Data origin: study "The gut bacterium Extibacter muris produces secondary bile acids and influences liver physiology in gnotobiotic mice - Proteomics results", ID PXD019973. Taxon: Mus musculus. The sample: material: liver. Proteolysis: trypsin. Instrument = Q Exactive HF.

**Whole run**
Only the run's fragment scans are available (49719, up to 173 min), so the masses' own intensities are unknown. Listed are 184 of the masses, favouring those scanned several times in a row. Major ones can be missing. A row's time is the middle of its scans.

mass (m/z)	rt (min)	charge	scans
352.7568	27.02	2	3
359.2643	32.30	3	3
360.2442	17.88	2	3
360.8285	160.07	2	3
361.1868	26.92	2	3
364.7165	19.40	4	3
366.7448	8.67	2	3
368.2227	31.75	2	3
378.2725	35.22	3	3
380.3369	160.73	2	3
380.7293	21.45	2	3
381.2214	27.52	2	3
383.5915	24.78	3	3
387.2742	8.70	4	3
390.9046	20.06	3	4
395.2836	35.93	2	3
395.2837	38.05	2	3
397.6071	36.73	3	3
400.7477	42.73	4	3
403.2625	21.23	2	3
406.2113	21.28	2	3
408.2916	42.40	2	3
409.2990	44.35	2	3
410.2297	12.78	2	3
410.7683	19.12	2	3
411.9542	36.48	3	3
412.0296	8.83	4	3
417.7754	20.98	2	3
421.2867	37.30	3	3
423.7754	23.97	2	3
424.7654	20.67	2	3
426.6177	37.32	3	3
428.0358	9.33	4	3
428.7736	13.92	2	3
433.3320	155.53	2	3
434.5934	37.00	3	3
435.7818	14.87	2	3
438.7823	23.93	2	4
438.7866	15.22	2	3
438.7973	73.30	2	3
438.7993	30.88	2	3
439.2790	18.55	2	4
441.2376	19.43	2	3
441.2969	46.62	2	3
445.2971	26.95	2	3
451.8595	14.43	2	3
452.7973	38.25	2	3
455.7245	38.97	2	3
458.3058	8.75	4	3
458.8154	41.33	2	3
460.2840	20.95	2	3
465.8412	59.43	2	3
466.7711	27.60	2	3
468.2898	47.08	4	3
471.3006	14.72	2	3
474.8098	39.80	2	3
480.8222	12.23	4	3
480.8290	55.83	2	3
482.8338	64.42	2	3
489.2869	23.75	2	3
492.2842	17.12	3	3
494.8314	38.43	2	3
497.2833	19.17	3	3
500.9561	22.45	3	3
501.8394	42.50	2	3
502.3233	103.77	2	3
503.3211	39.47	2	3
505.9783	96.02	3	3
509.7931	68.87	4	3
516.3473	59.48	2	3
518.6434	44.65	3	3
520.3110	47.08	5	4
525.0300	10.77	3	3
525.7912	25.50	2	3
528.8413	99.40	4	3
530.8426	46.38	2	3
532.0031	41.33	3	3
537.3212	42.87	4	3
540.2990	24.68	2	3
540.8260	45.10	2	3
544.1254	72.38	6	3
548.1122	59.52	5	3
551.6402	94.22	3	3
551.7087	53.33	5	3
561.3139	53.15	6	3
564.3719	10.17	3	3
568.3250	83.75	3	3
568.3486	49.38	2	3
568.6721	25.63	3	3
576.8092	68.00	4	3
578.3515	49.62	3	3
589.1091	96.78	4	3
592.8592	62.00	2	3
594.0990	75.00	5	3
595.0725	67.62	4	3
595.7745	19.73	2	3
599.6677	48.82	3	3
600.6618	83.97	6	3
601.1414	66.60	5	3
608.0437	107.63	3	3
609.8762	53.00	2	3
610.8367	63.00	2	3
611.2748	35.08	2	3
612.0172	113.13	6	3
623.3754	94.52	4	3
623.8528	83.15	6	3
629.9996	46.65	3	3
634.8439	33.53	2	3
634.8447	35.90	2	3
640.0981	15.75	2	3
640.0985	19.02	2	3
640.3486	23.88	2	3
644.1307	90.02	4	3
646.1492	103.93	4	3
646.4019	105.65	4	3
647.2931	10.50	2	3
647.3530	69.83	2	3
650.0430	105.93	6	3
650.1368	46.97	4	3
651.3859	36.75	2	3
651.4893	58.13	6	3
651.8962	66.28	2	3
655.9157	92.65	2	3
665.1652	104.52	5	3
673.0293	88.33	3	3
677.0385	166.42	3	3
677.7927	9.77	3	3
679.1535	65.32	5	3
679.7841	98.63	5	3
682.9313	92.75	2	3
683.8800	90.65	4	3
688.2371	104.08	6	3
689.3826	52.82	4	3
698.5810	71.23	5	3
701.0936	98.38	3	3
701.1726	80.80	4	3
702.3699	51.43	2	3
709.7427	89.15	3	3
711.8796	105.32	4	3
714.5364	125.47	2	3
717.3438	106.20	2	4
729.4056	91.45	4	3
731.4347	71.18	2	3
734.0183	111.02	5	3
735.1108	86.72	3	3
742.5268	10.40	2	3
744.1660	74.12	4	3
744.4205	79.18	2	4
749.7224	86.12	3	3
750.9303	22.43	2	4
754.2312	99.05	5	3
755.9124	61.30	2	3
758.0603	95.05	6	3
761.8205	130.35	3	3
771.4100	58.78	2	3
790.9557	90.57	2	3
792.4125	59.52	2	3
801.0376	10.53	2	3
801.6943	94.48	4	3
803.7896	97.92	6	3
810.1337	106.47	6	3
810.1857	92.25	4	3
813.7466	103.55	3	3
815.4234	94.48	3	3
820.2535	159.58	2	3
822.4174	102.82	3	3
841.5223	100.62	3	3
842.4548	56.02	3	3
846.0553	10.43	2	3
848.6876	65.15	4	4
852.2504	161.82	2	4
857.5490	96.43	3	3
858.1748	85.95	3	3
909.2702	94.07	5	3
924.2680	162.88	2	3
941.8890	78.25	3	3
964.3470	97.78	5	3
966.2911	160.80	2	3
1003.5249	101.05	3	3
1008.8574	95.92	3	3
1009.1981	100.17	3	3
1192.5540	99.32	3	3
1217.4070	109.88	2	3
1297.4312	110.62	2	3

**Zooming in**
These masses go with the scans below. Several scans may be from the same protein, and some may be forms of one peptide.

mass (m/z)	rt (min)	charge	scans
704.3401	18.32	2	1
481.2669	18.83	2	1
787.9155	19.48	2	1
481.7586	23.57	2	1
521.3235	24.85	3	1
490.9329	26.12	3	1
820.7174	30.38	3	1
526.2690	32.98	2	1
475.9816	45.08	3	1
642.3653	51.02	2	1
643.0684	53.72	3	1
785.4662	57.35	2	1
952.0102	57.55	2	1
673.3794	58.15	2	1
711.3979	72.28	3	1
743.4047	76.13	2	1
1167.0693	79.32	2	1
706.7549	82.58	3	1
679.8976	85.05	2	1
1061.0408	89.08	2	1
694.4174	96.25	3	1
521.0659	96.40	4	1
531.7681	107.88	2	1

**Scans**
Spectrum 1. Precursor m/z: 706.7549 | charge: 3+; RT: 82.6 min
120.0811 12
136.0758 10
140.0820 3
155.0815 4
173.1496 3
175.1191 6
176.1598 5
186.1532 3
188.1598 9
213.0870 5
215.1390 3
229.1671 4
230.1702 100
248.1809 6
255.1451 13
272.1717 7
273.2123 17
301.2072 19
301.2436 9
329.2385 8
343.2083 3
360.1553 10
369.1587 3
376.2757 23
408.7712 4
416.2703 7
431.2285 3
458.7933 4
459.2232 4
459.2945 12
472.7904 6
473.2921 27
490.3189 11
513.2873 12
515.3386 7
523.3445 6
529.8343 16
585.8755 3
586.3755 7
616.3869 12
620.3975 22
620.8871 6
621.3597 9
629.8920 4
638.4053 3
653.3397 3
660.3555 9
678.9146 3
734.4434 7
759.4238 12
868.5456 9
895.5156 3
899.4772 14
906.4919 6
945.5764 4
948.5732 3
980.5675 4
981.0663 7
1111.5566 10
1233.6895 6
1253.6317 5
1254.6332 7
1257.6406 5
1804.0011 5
Putative IDs:
1) (tmt)-VSVTIRPGMTLLMNK(tmt), very strong, 99%
Protein: D-dopachrome decarboxylase (Ddt, O35215)
Marked peaks:
y1: 376.2757
y2: 490.3189
y3: 621.3597
y4: 734.4434
y6: 948.5732
y9: 1233.6895
y14++: 895.5156
b1: 329.2385
b2: 416.2703
b3: 515.3386
b4: 616.3869
y2-NH3: 473.2921
b6-NH3: 868.5456
a1: 301.2436
cleaved tag: 230.1702

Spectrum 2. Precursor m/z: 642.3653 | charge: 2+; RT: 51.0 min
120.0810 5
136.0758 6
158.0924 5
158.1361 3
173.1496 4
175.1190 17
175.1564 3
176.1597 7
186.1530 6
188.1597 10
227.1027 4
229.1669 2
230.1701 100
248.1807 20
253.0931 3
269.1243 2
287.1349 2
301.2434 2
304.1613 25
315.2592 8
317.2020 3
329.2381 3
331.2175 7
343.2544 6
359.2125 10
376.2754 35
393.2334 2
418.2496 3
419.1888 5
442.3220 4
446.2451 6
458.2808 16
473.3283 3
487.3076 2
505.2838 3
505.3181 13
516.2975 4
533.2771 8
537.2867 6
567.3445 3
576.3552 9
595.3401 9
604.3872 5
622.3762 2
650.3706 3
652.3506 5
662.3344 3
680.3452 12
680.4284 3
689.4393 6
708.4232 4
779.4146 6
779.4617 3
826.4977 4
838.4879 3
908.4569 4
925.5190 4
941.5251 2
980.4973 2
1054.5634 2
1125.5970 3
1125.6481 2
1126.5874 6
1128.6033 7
Putative IDs:
1) (tmt)-ESSFVEK(tmt), very strong, 99%
Protein: NADPH--cytochrome P450 reductase (Por, P37040)
Marked peaks:
y1: 376.2754
y2: 505.3181
y3: 604.3872
y5: 838.4879
y6: 925.5190
b1: 359.2125
b2: 446.2451
b3: 533.2771
b4: 680.3452
b5: 779.4146
b6: 908.4569
y2-H2O: 487.3076
b4-H2O: 662.3344
a1: 331.2175
a2: 418.2496
a3: 505.2838
a4: 652.3506
immonium F: 120.0810
cleaved tag: 230.1701

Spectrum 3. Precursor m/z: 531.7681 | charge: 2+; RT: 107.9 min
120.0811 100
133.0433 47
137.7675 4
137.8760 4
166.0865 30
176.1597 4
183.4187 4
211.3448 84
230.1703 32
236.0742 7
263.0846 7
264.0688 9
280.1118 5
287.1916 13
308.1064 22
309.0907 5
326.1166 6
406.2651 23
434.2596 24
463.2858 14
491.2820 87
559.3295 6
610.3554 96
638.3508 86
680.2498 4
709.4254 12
Putative IDs:
1) (tmt)-GFGFVC(cam)F, very strong, 99%
Protein: Polyadenylate-binding protein 1 (Pabpc1, P29341) (or a close relative)
Marked peaks:
y1: 166.0865
y2: 326.1166
b1: 287.1916
b2: 434.2596
b3: 491.2820
b4: 638.3508
y2-H2O: 308.1064
a2: 406.2651
a3: 463.2858
a4: 610.3554
immonium F: 120.0811
immonium C(cam): 133.0433
cleaved tag: 230.1703

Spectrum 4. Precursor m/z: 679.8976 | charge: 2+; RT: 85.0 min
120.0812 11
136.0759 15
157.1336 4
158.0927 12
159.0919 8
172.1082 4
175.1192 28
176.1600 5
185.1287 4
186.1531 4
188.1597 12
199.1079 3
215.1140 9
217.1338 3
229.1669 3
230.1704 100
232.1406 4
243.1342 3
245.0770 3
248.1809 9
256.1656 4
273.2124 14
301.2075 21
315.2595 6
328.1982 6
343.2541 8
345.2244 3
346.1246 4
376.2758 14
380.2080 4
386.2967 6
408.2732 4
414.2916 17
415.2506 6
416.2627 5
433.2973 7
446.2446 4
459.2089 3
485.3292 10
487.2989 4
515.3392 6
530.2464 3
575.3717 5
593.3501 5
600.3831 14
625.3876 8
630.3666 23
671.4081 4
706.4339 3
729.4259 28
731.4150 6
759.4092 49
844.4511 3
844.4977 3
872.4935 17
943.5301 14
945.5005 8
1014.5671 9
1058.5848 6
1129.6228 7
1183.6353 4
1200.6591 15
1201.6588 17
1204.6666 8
Putative IDs:
1) (tmt)-ALTDELAALGR, very strong, 99%
Protein: Estradiol 17-beta-dehydrogenase 11 (Hsd17b11, Q9EQ06)
Marked peaks:
y1: 175.1192
y2: 232.1406
y3: 345.2244
y4: 416.2627
y5: 487.2989
y6: 600.3831
y7: 729.4259
y8: 844.4511
y9: 945.5005
y10: 1058.5848
b1: 301.2075
b2: 414.2916
b3: 515.3392
b4: 630.3666
b5: 759.4092
b6: 872.4935
b7: 943.5301
b8: 1014.5671
y1-NH3: 158.0927
y2-NH3: 215.1140
y3-NH3: 328.1982
a1: 273.2124
a2: 386.2967
a5: 731.4150
a6: 844.4977
internal LA-CO: 157.1336
internal LA: 185.1287
internal EL: 243.1342
internal DE: 245.0770
internal LAA: 256.1656
internal TDE: 346.1246
internal LTDE: 459.2089
cleaved tag: 230.1704

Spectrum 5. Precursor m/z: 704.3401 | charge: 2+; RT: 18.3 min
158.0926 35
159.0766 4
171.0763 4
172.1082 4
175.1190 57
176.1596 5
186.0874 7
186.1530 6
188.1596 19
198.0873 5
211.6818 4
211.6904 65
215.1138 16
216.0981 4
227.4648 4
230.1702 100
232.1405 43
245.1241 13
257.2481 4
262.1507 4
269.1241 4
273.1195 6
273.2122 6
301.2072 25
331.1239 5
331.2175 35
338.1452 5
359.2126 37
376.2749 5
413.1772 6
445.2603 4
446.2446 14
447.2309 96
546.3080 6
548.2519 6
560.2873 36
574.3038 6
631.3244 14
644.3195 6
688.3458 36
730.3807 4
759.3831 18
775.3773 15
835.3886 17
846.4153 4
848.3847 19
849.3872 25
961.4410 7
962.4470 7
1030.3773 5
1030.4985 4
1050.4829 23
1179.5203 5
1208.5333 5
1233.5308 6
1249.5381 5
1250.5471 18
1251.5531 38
Putative IDs:
1) (tmt)-ASGDAGSADGQSR, very strong, 99%
Protein: Polymeric immunoglobulin receptor (Pigr, O70570)
Marked peaks:
y1: 175.1190
y2: 262.1507
y4: 447.2309
y9: 848.3847
b1: 301.2072
b3: 445.2603
b4: 560.2873
b5: 631.3244
b6: 688.3458
b7: 775.3773
b8: 846.4153
b9: 961.4410
y1-NH3: 158.0926
y2-NH3: 245.1241
a1: 273.2122
internal AGS-H2O: 198.0873
internal AGS: 216.0981
internal GQS: 273.1195
internal SGDA: 331.1239
cleaved tag: 230.1702
b9 M+1: 962.4470

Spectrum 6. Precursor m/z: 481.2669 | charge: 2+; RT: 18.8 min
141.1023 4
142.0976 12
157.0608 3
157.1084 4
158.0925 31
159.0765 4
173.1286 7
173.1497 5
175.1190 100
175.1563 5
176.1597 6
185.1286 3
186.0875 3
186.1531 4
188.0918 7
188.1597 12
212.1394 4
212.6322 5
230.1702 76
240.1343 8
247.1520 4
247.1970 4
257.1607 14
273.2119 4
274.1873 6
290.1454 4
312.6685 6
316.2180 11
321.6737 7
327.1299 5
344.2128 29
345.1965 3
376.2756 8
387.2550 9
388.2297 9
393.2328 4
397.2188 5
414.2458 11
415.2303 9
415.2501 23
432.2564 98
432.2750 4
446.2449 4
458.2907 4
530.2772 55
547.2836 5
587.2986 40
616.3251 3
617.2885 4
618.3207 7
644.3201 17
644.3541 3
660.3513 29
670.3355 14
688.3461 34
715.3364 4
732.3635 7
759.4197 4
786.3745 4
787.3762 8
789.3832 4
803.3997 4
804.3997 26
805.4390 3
Putative IDs:
1) (tmt)-NADGTVR, very strong, 99%
Protein: Aldo-keto reductase family 1 member A1 (Akr1a1, Q9JII6)
Marked peaks:
y1: 175.1190
y2: 274.1873
y4: 432.2564
y5: 547.2836
y6: 618.3207
b1: 344.2128
b2: 415.2501
b3: 530.2772
b4: 587.2986
b5: 688.3461
y1-H2O: 157.1084
y1-NH3: 158.0925
y2-NH3: 257.1607
y4-H2O: 414.2458
y4-NH3: 415.2303
b5-H2O: 670.3355
a1: 316.2180
a2: 387.2550
a5: 660.3513
internal GT: 159.0765
cleaved tag: 230.1702

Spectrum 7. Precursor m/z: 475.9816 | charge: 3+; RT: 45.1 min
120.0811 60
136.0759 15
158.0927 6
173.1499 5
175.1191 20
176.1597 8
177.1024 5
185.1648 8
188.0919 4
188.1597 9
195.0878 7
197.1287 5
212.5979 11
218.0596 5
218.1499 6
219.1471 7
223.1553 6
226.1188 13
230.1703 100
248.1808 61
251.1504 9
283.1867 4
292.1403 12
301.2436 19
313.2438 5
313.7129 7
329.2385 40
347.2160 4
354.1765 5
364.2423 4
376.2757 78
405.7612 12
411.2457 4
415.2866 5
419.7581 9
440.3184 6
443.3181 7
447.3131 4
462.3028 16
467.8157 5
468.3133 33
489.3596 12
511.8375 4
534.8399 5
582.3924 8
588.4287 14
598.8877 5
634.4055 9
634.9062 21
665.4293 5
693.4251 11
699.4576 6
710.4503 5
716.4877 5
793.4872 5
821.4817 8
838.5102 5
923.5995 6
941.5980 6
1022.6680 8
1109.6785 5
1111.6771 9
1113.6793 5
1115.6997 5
Putative IDs:
1) (tmt)-VRPQQLVK(tmt), very strong, 99%
Protein: Inter alpha-trypsin inhibitor, heavy chain 4 (Itih4, A6X935)
Marked peaks:
y1: 376.2757
y3: 588.4287
y4: 716.4877
y6: 941.5980
b1: 329.2385
b3: 582.3924
b4: 710.4503
b5: 838.5102
b5++: 419.7581
y4-NH3: 699.4576
b2-NH3: 468.3133
b3-NH3++: 283.1867
b4-NH3: 693.4251
b4-NH3++: 347.2160
b5-NH3: 821.4817
b5-NH3++: 411.2457
a1: 301.2436
internal PQQ: 354.1765
cleaved tag: 230.1703

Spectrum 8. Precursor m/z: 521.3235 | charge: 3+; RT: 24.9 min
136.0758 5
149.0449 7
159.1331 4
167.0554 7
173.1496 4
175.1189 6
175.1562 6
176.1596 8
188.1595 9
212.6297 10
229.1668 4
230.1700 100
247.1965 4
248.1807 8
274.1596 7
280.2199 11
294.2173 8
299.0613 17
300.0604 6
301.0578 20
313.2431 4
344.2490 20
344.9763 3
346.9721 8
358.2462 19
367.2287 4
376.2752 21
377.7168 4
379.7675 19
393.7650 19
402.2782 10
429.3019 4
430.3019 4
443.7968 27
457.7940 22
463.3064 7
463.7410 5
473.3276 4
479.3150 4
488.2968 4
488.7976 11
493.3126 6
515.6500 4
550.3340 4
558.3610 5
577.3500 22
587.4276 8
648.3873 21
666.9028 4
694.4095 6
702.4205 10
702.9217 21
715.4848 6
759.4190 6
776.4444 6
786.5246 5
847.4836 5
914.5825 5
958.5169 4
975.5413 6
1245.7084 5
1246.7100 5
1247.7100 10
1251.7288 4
Putative IDs:
1) (tmt)-K(tmt)QAQAGGSK(tmt), very strong, 99%
Protein: Zinc finger CCCH domain-containing protein 15 (Zc3h15, Q3TIV5)
Marked peaks:
y1: 376.2752
y2: 463.3064
y4: 577.3500
y5: 648.3873
y6: 776.4444
y7: 847.4836
y8: 975.5413
b1: 587.4276
b1++: 294.2173
b2: 715.4848
b2++: 358.2462
b3: 786.5246
b3++: 393.7650
b4: 914.5825
b4++: 457.7940
b5++: 493.3126
b7++: 550.3340
y6-NH3: 759.4190
y8-NH3: 958.5169
precursor-NH3+++: 515.6500
cleaved tag: 230.1700

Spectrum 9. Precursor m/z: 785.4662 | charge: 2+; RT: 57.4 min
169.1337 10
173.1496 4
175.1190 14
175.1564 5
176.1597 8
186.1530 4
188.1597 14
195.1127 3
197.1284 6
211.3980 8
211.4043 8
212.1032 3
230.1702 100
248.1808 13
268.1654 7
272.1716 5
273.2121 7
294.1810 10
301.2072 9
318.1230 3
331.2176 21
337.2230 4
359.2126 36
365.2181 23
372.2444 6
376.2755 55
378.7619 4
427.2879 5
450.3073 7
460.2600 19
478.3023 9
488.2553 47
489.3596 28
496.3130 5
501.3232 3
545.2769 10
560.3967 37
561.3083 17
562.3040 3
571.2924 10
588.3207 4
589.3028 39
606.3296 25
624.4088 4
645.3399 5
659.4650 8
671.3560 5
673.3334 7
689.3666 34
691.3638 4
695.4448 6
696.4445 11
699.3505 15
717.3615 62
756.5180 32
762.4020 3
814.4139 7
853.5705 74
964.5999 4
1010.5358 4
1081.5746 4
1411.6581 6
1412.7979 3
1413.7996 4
Putative IDs:
1) (tmt)-EETQPPVALK(tmt), very strong, 99%
Protein: SERPINE1 mRNA-binding protein 1 (Serbp1, Q9CY58)
Marked peaks:
y1: 376.2755
y2: 489.3596
y3: 560.3967
y4: 659.4650
y5: 756.5180
y5++: 378.7619
y6: 853.5705
y6++: 427.2879
b1: 359.2126
b2: 488.2553
b3: 589.3028
b4: 717.3615
b5: 814.4139
b7: 1010.5358
b8: 1081.5746
y7-NH3: 964.5999
b3-H2O: 571.2924
b4-H2O: 699.3505
a1: 331.2176
a2: 460.2600
a3: 561.3083
a4: 689.3666
internal PV-CO: 169.1337
internal PP: 195.1127
internal PV: 197.1284
internal PVA: 268.1654
internal PPV: 294.1810
internal PPVA: 365.2181
internal PPVAL: 478.3023
cleaved tag: 230.1702

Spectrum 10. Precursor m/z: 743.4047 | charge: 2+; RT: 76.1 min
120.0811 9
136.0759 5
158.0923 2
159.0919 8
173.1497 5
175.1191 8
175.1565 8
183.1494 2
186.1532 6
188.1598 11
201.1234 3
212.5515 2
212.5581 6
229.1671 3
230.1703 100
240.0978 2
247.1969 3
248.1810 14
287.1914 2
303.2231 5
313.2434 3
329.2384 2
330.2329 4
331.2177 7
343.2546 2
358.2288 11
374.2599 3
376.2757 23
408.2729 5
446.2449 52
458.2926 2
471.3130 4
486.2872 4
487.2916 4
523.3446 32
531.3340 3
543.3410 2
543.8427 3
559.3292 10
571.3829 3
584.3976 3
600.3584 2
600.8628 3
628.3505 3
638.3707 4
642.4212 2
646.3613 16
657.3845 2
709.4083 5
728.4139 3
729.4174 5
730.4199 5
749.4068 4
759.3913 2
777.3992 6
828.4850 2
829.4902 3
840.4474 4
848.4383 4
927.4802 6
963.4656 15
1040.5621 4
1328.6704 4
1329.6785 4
Putative IDs:
1) (tmt)-TDISMADFK(tmt), very strong, 99%
Protein: Polymeric immunoglobulin receptor (Pigr, O70570)
Marked peaks:
y1: 376.2757
y2: 523.3446
y3: 638.3707
y4: 709.4083
y5: 840.4474
y6: 927.4802
y7: 1040.5621
b1: 331.2177
b2: 446.2449
b3: 559.3292
b4: 646.3613
b5: 777.3992
b6: 848.4383
b7: 963.4656
b4-H2O: 628.3505
b5-H2O: 759.3913
a1: 303.2231
a3: 531.3340
a5: 749.4068
internal IS: 201.1234
immonium F: 120.0811
cleaved tag: 230.1703

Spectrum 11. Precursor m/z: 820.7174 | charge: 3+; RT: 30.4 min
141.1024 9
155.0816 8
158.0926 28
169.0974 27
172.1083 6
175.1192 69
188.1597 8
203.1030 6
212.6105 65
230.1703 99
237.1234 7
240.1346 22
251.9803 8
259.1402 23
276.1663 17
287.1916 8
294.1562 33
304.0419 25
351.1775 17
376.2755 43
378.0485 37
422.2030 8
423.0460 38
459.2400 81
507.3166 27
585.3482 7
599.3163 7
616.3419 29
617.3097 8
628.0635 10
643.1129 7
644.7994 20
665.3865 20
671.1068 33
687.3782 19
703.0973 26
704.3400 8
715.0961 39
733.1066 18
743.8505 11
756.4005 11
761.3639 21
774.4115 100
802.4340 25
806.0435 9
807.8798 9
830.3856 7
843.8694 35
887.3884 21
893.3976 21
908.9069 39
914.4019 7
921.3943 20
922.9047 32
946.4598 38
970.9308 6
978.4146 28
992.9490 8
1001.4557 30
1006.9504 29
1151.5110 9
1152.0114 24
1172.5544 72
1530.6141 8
Putative IDs:
1) (tmt)-GGDTGSGC(cam)GPGRPEGDSAPAATTR, very strong, 99%
Protein: VCP nuclear cofactor family member 1 (Vcf1, A2A6P4)
Marked peaks:
y1: 175.1192
y2: 276.1663
y6: 616.3419
y7: 687.3782
y8: 774.4115
y10: 946.4598
y12: 1172.5544
y21++: 1001.4557
b1: 287.1916
b3: 459.2400
b5: 617.3097
b6: 704.3400
b7: 761.3639
b8: 921.3943
b9: 978.4146
b12++: 644.7994
b16++: 843.8694
b17++: 887.3884
b18++: 922.9047
b20++: 1006.9504
y1-NH3: 158.0926
y2-NH3: 259.1402
y6-NH3: 599.3163
y8-H2O: 756.4005
y21-NH3++: 992.9490
a8: 893.3976
internal AP-CO: 141.1024
internal GP: 155.0816
internal AP: 169.0974
internal TT: 203.1030
internal APA: 240.1346
cleaved tag: 230.1703

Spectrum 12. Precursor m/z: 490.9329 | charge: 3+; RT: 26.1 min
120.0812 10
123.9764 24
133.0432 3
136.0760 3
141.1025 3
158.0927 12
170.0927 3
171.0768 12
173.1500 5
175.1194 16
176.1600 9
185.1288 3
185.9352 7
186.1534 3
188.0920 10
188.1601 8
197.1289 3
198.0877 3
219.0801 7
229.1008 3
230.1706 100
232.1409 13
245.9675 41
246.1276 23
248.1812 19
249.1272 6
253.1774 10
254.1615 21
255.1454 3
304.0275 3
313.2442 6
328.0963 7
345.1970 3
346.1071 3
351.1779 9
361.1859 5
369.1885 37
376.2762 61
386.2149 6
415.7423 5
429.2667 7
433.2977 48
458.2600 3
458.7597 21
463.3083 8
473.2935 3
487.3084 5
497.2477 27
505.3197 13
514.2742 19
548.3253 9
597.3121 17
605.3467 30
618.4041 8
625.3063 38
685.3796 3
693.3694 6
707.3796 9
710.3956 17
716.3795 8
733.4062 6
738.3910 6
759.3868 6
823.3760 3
Putative IDs:
1) RPDQQLQGDGK(tmt), very strong, 99%
Protein: SERPINE1 mRNA-binding protein 1 (Serbp1, Q9CY58)
Marked peaks:
y1: 376.2762
y2: 433.2977
y3: 548.3253
y4: 605.3467
y5: 733.4062
b2: 254.1615
b3: 369.1885
b4: 497.2477
b4++: 249.1272
b5: 625.3063
b6: 738.3910
y5-NH3: 716.3795
b3-H2O: 351.1779
b6-NH3++: 361.1859
a5: 597.3121
a6: 710.3956
cleaved tag: 230.1706

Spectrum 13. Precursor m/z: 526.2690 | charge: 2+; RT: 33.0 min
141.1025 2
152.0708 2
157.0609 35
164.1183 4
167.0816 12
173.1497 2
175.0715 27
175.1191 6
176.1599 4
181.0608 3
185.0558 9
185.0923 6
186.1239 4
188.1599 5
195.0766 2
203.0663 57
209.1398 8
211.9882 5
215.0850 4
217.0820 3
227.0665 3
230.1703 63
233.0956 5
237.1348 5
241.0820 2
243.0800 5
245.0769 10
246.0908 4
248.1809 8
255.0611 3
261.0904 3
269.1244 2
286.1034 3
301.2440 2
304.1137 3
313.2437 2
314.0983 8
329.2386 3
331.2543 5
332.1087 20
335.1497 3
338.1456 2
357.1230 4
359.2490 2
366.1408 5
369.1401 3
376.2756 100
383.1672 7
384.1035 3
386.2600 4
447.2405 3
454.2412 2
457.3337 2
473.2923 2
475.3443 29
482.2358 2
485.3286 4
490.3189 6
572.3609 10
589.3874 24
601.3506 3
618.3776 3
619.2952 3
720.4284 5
Putative IDs:
1) SDEMNVK(tmt), very strong, 98%
Protein: Myosin light polypeptide 6 (Myl6, Q60605)
Marked peaks:
y1: 376.2756
y2: 475.3443
y3: 589.3874
y4: 720.4284
b2: 203.0663
b3: 332.1087
y1-NH3: 359.2490
y2-H2O: 457.3337
y3-NH3: 572.3609
b2-H2O: 185.0558
b3-H2O: 314.0983
a2: 175.0715
a3: 304.1137
internal DE-CO: 217.0820
internal DE-H2O: 227.0665
internal EM-CO: 233.0956
internal EM-H2O: 243.0800
internal DE: 245.0769
internal MN: 246.0908
internal EM: 261.0904
cleaved tag: 230.1703

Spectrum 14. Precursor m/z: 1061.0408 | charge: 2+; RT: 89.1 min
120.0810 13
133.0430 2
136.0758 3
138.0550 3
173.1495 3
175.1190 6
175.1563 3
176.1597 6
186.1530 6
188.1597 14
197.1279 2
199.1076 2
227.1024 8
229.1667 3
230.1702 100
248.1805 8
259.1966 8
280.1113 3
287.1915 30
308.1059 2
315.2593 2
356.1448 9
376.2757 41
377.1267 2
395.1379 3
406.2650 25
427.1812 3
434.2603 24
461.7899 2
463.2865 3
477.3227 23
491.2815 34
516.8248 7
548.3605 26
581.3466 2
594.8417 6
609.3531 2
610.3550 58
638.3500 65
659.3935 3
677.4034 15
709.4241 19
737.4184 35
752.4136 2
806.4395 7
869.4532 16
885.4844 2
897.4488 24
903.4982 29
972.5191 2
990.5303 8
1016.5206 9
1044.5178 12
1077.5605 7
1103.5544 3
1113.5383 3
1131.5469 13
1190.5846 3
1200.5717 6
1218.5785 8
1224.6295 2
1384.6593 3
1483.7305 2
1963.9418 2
Against scan 3, the neutral mass is about 1058.55 Da heavier. The peaks in common include scan 3's b1, b2, b3 and b4. Moved by the same mass: that scan's y1 to 1224.6295 (y9 here), y2 to 1384.6593 (y10 here).
Putative IDs:
1) (tmt)-GFGFVC(cam)FSSPEEATK(tmt), very strong, 99%
Protein: Polyadenylate-binding protein 1 (Pabpc1, P29341) (or a close relative)
Marked peaks:
y1: 376.2757
y2: 477.3227
y3: 548.3605
y4: 677.4034
y5: 806.4395
y6: 903.4982
y7: 990.5303
y8: 1077.5605
y9: 1224.6295
y10: 1384.6593
y11: 1483.7305
b1: 287.1915
b2: 434.2603
b3: 491.2815
b4: 638.3500
b5: 737.4184
b6: 897.4488
b7: 1044.5178
b8: 1131.5469
b9: 1218.5785
y4-H2O: 659.3935
y6-H2O: 885.4844
y7-H2O: 972.5191
b8-H2O: 1113.5383
b9-H2O: 1200.5717
a1: 259.1966
a2: 406.2650
a3: 463.2865
a4: 610.3550
a5: 709.4241
a6: 869.4532
a7: 1016.5206
a8: 1103.5544
a9: 1190.5846
internal PE-CO: 199.1076
internal PE: 227.1024
internal C(cam)F-CO: 280.1113
internal C(cam)F: 308.1059
internal PEE: 356.1448
internal C(cam)FS-H2O: 377.1267
internal C(cam)FS: 395.1379
internal PEEA: 427.1812
immonium F: 120.0810
immonium C(cam): 133.0430
cleaved tag: 230.1702

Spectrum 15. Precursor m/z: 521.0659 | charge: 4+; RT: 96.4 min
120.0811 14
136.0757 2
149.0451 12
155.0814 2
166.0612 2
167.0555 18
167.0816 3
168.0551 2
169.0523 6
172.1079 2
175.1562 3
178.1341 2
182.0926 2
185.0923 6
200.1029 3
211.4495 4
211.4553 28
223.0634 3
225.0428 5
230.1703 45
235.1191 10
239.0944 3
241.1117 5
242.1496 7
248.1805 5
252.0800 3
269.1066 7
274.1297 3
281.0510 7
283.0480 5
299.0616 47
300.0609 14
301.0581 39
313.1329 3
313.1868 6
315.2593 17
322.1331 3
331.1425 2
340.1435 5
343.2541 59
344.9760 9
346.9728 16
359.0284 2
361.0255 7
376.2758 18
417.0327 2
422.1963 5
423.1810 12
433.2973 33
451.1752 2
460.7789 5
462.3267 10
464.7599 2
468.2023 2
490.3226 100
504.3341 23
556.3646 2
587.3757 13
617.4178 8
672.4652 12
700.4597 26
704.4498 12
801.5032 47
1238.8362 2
Putative IDs:
1) (tmt)-LFPLIQAMHPSLAGK(tmt), very strong, 99%
Protein: Polyadenylate-binding protein 1 (Pabpc1, P29341)
Marked peaks:
y1: 376.2758
y2: 433.2973
y3: 504.3341
y4: 617.4178
y5: 704.4498
y6: 801.5032
b1: 343.2541
b2: 490.3226
b3: 587.3757
b4: 700.4597
y7-H2O++: 460.7789
a1: 315.2593
a2: 462.3267
a4: 672.4652
internal PS-H2O: 167.0816
internal QA-CO: 172.1079
internal PS: 185.0923
internal QA: 200.1029
internal HP: 235.1191
internal MH-CO: 241.1117
internal IQ: 242.1496
internal MH: 269.1066
internal IQA: 313.1868
internal QAM: 331.1425
internal AMH: 340.1435
internal QAMH: 468.2023
immonium F: 120.0811
cleaved tag: 230.1703

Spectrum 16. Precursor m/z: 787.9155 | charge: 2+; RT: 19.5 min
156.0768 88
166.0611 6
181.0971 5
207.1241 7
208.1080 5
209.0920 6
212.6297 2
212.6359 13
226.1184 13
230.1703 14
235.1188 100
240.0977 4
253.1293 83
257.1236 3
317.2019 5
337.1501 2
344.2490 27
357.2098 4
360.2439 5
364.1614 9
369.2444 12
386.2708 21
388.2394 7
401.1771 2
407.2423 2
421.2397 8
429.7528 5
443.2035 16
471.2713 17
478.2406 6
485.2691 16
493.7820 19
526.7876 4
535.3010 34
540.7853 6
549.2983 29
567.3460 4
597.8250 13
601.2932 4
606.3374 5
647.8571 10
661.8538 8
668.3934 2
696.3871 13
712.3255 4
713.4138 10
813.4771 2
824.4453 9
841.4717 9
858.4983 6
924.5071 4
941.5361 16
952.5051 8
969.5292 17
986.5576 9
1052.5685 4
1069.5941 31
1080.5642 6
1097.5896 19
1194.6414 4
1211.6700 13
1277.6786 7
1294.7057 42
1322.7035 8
Putative IDs:
1) (tmt)-RPTEQQQPQPH, very strong, 99%
Protein: LIM and SH3 domain protein 1 (Lasp1, Q61792)
Marked peaks:
y1: 156.0768
y2: 253.1293
y4: 478.2406
b1: 386.2708
b4: 713.4138
b5: 841.4717
b5++: 421.2397
b6: 969.5292
b6++: 485.2691
b7: 1097.5896
b7++: 549.2983
b8: 1194.6414
b8++: 597.8250
b9: 1322.7035
b9++: 661.8538
y2-H2O: 235.1188
y3-NH3: 364.1614
b3-NH3: 567.3460
b4-NH3: 696.3871
b5-NH3: 824.4453
b6-NH3: 952.5051
b7-NH3: 1080.5642
b7-NH3++: 540.7853
a5: 813.4771
a6: 941.5361
a7: 1069.5941
a9: 1294.7057
internal QP: 226.1184
internal QQ: 257.1236
internal PTEQQQ: 712.3255
cleaved tag: 230.1703

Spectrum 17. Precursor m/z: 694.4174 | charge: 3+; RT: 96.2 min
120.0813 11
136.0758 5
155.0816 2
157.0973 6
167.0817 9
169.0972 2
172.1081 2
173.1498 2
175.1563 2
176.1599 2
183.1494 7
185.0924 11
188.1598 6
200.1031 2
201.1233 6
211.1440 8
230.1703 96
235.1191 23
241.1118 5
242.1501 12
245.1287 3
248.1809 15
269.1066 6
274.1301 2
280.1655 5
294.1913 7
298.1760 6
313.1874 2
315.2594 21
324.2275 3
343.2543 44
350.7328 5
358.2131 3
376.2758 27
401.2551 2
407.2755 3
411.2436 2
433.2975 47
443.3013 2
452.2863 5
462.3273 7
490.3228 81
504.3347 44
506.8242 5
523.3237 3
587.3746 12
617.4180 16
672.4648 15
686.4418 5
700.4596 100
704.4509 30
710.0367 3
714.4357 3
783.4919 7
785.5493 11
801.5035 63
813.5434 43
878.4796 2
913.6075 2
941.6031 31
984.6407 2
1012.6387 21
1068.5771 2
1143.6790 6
The same neutral mass as scan 15, at another charge and at about the same time. Recurring here: that scan's b3, b4, y1, y2, y3, y4, y5 and y6.
Putative IDs:
1) (tmt)-LFPLIQAMHPSLAGK(tmt), very strong, 99%
Protein: Polyadenylate-binding protein 1 (Pabpc1, P29341)
Marked peaks:
y1: 376.2758
y2: 433.2975
y3: 504.3347
y4: 617.4180
y5: 704.4509
y6: 801.5035
y6++: 401.2551
b1: 343.2543
b2: 490.3228
b3: 587.3746
b4: 700.4596
b5: 813.5434
b6: 941.6031
b7: 1012.6387
b8: 1143.6790
y5-H2O: 686.4418
y6-H2O: 783.4919
a1: 315.2594
a2: 462.3273
a4: 672.4648
a5: 785.5493
a6: 913.6075
a7: 984.6407
internal PS-CO: 157.0973
internal PS-H2O: 167.0817
internal QA-CO: 172.1081
internal PL-CO: 183.1494
internal PS: 185.0924
internal QA: 200.1031
internal SL: 201.1233
internal PL: 211.1440
internal HP: 235.1191
internal MH-CO: 241.1118
internal IQ: 242.1501
internal FP: 245.1287
internal MH: 269.1066
internal PSL-H2O: 280.1655
internal PSL: 298.1760
internal IQA: 313.1874
internal PLI: 324.2275
internal FPL: 358.2131
internal PLIQ: 452.2863
internal PLIQA: 523.3237
immonium F: 120.0813
cleaved tag: 230.1703

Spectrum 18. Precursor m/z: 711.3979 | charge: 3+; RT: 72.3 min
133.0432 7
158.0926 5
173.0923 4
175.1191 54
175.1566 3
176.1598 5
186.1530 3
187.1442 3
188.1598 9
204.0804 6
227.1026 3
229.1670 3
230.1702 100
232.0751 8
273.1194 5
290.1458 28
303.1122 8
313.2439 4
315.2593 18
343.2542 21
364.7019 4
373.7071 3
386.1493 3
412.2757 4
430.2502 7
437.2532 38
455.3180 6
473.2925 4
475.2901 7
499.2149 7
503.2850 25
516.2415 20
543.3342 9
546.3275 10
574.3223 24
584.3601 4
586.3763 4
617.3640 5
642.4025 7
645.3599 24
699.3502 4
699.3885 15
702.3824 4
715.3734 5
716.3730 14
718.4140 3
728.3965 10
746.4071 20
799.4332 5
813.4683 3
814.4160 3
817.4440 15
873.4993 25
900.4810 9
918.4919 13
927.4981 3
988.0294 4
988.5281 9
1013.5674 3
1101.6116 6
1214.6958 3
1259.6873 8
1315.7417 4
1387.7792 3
Putative IDs:
1) (tmt)-LC(cam)AATATILDK(tmt)PEDR, very strong, 99%
Protein: D-dopachrome decarboxylase (Ddt, O35215)
Marked peaks:
y1: 175.1191
y2: 290.1458
y4: 516.2415
y5: 873.4993
y5++: 437.2532
y6: 988.5281
y7: 1101.6116
y8: 1214.6958
y9: 1315.7417
b1: 343.2542
b2: 503.2850
b3: 574.3223
b4: 645.3599
b5: 746.4071
b6: 817.4440
b7: 918.4919
b10: 1259.6873
y1-NH3: 158.0926
y2-NH3: 273.1194
y4-NH3: 499.2149
b5-H2O: 728.3965
b6-H2O: 799.4332
b7-H2O: 900.4810
b8-H2O: 1013.5674
a1: 315.2593
a2: 475.2901
a3: 546.3275
a4: 617.3640
a5: 718.4140
internal AT: 173.0923
internal C(cam)A-CO: 204.0804
internal PE: 227.1026
internal C(cam)A: 232.0751
internal C(cam)AA: 303.1122
internal K(tmt)P: 455.3180
internal DK(tmt): 473.2925
internal K(tmt)PE: 584.3601
internal LDK(tmt): 586.3763
internal DK(tmt)PE: 699.3885
immonium C(cam): 133.0432
cleaved tag: 230.1702

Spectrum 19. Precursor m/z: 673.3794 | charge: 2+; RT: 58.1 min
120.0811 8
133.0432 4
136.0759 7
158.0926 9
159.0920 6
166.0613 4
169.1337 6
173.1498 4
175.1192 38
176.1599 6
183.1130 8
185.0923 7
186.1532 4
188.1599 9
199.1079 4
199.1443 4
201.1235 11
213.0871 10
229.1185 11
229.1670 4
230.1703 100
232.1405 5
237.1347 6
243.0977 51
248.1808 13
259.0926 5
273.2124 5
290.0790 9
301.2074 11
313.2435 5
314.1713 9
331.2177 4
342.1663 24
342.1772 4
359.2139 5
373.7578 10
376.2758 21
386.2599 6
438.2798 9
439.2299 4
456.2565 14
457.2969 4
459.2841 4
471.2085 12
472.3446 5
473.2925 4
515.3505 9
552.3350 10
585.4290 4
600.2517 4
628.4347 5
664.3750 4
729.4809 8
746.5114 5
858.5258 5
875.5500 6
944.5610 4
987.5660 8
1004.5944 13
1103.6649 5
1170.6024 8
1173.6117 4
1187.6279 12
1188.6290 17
Putative IDs:
1) (ac)-AEVEETLK(tmt)R, very strong, 99%
Protein: Dynein light chain roadblock-type 1 (Dynlrb1, P62627)
Marked peaks:
y1: 175.1192
y4: 746.5114
y4++: 373.7578
y5: 875.5500
y5++: 438.2798
y6: 1004.5944
y7: 1103.6649
y7++: 552.3350
b2: 243.0977
b3: 342.1663
b4: 471.2085
b5: 600.2517
y1-NH3: 158.0926
y2-NH3: 515.3505
y3-NH3: 628.4347
y4-NH3: 729.4809
y5-NH3: 858.5258
y6-NH3: 987.5660
a3: 314.1713
precursor-H2O++: 664.3750
cleaved tag: 230.1703

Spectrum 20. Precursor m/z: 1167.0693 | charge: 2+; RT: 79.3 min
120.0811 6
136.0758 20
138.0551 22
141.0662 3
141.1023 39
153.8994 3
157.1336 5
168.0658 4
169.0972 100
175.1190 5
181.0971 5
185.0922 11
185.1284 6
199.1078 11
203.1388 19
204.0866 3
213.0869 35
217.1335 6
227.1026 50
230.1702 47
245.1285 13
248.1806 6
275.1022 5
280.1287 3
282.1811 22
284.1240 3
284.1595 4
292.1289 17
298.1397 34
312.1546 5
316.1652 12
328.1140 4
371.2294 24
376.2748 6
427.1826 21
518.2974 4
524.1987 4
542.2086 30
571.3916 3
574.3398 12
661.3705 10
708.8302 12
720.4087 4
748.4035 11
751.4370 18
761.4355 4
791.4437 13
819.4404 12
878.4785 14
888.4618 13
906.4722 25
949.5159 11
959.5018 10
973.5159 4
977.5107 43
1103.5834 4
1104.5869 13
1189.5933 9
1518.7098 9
Putative IDs:
1) TDK(tmt)SSASAPDVDDPEAFPALA, very strong, 99%
Protein: SERPINE1 mRNA-binding protein 1 (Serbp1, Q9CY58)
Marked peaks:
y2: 203.1388
y4: 371.2294
y5: 518.2974
b3: 574.3398
b4: 661.3705
b5: 748.4035
b6: 819.4404
b7: 906.4722
b8: 977.5107
b10: 1189.5933
b13: 1518.7098
y2-H2O: 185.1284
b7-H2O: 888.4618
b8-H2O: 959.5018
a5: 720.4087
a6: 791.4437
a7: 878.4785
a8: 949.5159
internal PEA-H2O: 280.1287
internal PAL: 282.1811
internal APD: 284.1240
internal PEA: 298.1397
internal PDV: 312.1546
internal AFP: 316.1652
internal DDP: 328.1140
internal PDVD: 427.1826
internal PDVDD: 542.2086
immonium F: 120.0811
cleaved tag: 230.1702

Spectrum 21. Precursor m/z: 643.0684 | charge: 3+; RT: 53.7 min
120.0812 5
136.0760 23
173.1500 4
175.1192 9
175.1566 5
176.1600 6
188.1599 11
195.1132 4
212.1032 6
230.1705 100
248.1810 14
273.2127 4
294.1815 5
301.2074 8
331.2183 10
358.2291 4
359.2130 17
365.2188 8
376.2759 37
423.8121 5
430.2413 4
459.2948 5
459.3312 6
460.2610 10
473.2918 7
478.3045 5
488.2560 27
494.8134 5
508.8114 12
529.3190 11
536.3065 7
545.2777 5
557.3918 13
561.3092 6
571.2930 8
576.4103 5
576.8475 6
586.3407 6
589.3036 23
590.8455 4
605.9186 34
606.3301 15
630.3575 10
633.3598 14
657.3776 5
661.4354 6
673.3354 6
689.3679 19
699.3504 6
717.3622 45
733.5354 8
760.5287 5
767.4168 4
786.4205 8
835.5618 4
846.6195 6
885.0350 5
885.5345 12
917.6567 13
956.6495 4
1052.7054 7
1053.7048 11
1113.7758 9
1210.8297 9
Against scan 9, this peptide measures about 357.27 Da heavier. The peaks in common include scan 9's b1, b2, b3, b4 and y1. Shifted by that mass, divided by the ion's charge: scan 9's y2 to 846.6195 (y3 here), y3 to 917.6567 (y4 here), y5 to 1113.7758 (y6 here), y5++ to 557.3918 (y6++ here), y6 to 1210.8297 (y7 here).
Putative IDs:
1) (tmt)-EETQPPVALK(tmt)K(tmt), very strong, 99%
Protein: SERPINE1 mRNA-binding protein 1 (Serbp1, Q9CY58)
Marked peaks:
y1: 376.2759
y2: 733.5354
y3: 846.6195
y3++: 423.8121
y4: 917.6567
y4++: 459.3312
y6: 1113.7758
y6++: 557.3918
y7: 1210.8297
y7++: 605.9186
b1: 359.2130
b2: 488.2560
b3: 589.3036
b4: 717.3622
y8-NH3++: 661.4354
b3-H2O: 571.2930
b4-H2O: 699.3504
a1: 331.2183
a2: 460.2610
a3: 561.3092
a4: 689.3679
internal PP: 195.1132
internal PPV: 294.1815
internal PPVA: 365.2188
internal PPVAL: 478.3045
internal PPVALK(tmt): 835.5618
cleaved tag: 230.1705

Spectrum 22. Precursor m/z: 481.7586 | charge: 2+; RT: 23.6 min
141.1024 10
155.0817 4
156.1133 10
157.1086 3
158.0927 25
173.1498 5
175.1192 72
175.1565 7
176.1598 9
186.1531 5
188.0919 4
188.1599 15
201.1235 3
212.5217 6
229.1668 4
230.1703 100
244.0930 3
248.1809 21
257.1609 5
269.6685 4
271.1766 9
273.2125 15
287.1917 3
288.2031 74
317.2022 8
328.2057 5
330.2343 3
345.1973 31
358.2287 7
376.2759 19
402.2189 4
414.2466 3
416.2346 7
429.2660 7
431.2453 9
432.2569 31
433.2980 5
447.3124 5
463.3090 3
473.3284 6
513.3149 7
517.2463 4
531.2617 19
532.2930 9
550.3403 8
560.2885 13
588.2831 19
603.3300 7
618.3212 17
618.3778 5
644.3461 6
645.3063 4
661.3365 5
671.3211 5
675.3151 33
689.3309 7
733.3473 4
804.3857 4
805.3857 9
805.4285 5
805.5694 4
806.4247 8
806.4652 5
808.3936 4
Compared with scan 6, this peptide measures about 0.98 Da heavier. The peaks in common include that scan's y1, y4 and y6. Shifted by that mass: that scan's b1 to 345.1973, b2 to 416.2346, b3 to 531.2617, b4 to 588.2831, b5 to 689.3309.
Putative IDs:
1) (tmt)-N(deam)ADGTVR, very strong, 99%
Protein: Aldo-keto reductase family 1 member A1 (Akr1a1, Q9JII6)
Marked peaks:
y1: 175.1192
y4: 432.2569
y6: 618.3212
b1: 345.1973
b2: 416.2346
b3: 531.2617
b4: 588.2831
b5: 689.3309
y1-H2O: 157.1086
y1-NH3: 158.0927
y2-NH3: 257.1609
y4-H2O: 414.2466
b5-H2O: 671.3211
a1: 317.2022
a4: 560.2885
a5: 661.3365
internal ADG: 244.0930
cleaved tag: 230.1703

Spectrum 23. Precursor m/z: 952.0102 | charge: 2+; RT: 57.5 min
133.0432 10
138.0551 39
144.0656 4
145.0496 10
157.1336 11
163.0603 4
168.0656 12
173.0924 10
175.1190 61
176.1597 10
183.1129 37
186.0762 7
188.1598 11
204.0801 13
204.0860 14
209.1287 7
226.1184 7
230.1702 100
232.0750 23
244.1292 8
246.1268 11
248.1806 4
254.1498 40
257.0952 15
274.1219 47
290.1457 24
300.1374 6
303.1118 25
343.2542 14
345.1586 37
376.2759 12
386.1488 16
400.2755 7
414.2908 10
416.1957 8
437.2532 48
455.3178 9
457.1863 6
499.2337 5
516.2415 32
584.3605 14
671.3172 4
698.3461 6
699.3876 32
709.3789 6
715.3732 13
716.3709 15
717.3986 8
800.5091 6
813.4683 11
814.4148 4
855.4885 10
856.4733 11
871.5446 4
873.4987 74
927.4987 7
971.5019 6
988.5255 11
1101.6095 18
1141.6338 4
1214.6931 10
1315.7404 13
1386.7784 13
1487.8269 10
Relative to scan 18, the neutral mass is about 229.17 Da lighter. The peaks in common include scan 18's y1, y2, y4, y5, y6, y7, y8 and y9. Moved by the same mass: scan 18's b2 to 274.1219, b3 to 345.1586, b4 to 416.1957.
Putative IDs:
1) LC(cam)AATATILDK(tmt)PEDR, very strong, 99%
Protein: D-dopachrome decarboxylase (Ddt, O35215)
Marked peaks:
y1: 175.1190
y2: 290.1457
y4: 516.2415
y5: 873.4987
y6: 988.5255
y7: 1101.6095
y8: 1214.6931
y9: 1315.7404
y10: 1386.7784
y11: 1487.8269
b2: 274.1219
b3: 345.1586
b4: 416.1957
y5-H2O: 855.4885
y5-NH3: 856.4733
y6-NH3: 971.5019
b5-H2O: 499.2337
b7-H2O: 671.3172
a2: 246.1268
internal AAT-H2O: 226.1184
internal AAT: 244.1292
internal C(cam)AA: 303.1118
internal K(tmt)PE: 584.3605
internal DK(tmt)PE: 699.3876
immonium C(cam): 133.0432
cleaved tag: 230.1702

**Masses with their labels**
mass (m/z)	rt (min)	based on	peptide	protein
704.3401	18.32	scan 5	(tmt)-ASGDAGSADGQSR	Pigr
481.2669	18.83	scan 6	(tmt)-NADGTVR	Akr1a1
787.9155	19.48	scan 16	(tmt)-RPTEQQQPQPH	Lasp1
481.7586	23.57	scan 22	(tmt)-N(deam)ADGTVR	Akr1a1
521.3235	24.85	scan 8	(tmt)-K(tmt)QAQAGGSK(tmt)	Zc3h15
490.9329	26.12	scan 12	RPDQQLQGDGK(tmt)	Serbp1
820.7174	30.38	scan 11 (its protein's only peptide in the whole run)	(tmt)-GGDTGSGC(cam)GPGRPEGDSAPAATTR	Vcf1 (rests on one peptide)
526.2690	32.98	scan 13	SDEMNVK(tmt)	Myl6
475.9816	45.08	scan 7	(tmt)-VRPQQLVK(tmt)	Itih4
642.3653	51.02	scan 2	(tmt)-ESSFVEK(tmt)	Por
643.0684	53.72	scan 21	(tmt)-EETQPPVALK(tmt)K(tmt)	Serbp1
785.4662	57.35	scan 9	(tmt)-EETQPPVALK(tmt)	Serbp1
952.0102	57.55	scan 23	LC(cam)AATATILDK(tmt)PEDR	Ddt
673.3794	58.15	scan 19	(ac)-AEVEETLK(tmt)R	Dynlrb1
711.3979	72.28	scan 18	(tmt)-LC(cam)AATATILDK(tmt)PEDR	Ddt
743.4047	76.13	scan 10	(tmt)-TDISMADFK(tmt)	Pigr
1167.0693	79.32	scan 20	TDK(tmt)SSASAPDVDDPEAFPALA	Serbp1
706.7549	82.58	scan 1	(tmt)-VSVTIRPGMTLLMNK(tmt)	Ddt
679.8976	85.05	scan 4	(tmt)-ALTDELAALGR	Hsd17b11
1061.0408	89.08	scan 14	(tmt)-GFGFVC(cam)FSSPEEATK(tmt)	Pabpc1 (or a close relative)
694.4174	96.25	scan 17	(tmt)-LFPLIQAMHPSLAGK(tmt)	Pabpc1
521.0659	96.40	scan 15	(tmt)-LFPLIQAMHPSLAGK(tmt)	Pabpc1
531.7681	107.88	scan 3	(tmt)-GFGFVC(cam)F	Pabpc1 (or a close relative)

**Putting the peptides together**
- Scans 1, 18 and 23: 2 peptides of D-dopachrome decarboxylase (Ddt, O35215). These scans cover residues 23-52 of its 118 residues.
- Scans 3, 14, 15 and 17: 3 peptides of Polyadenylate-binding protein 1 (Pabpc1, P29341). These scans cover residues 334-348 and 566-580 of its 636 residues. 2 of the peptides could also come from a close relative.
- Scans 5 and 10: 2 peptides of Polymeric immunoglobulin receptor (Pigr, O70570). These scans cover residues 628-640 and 686-694 of its 771 residues.
- Scans 9, 12, 20 and 21: 4 peptides of SERPINE1 mRNA-binding protein 1 (Serbp1, Q9CY58). These scans cover residues 93-103, 112-122 and 387-407 of its 407 residues.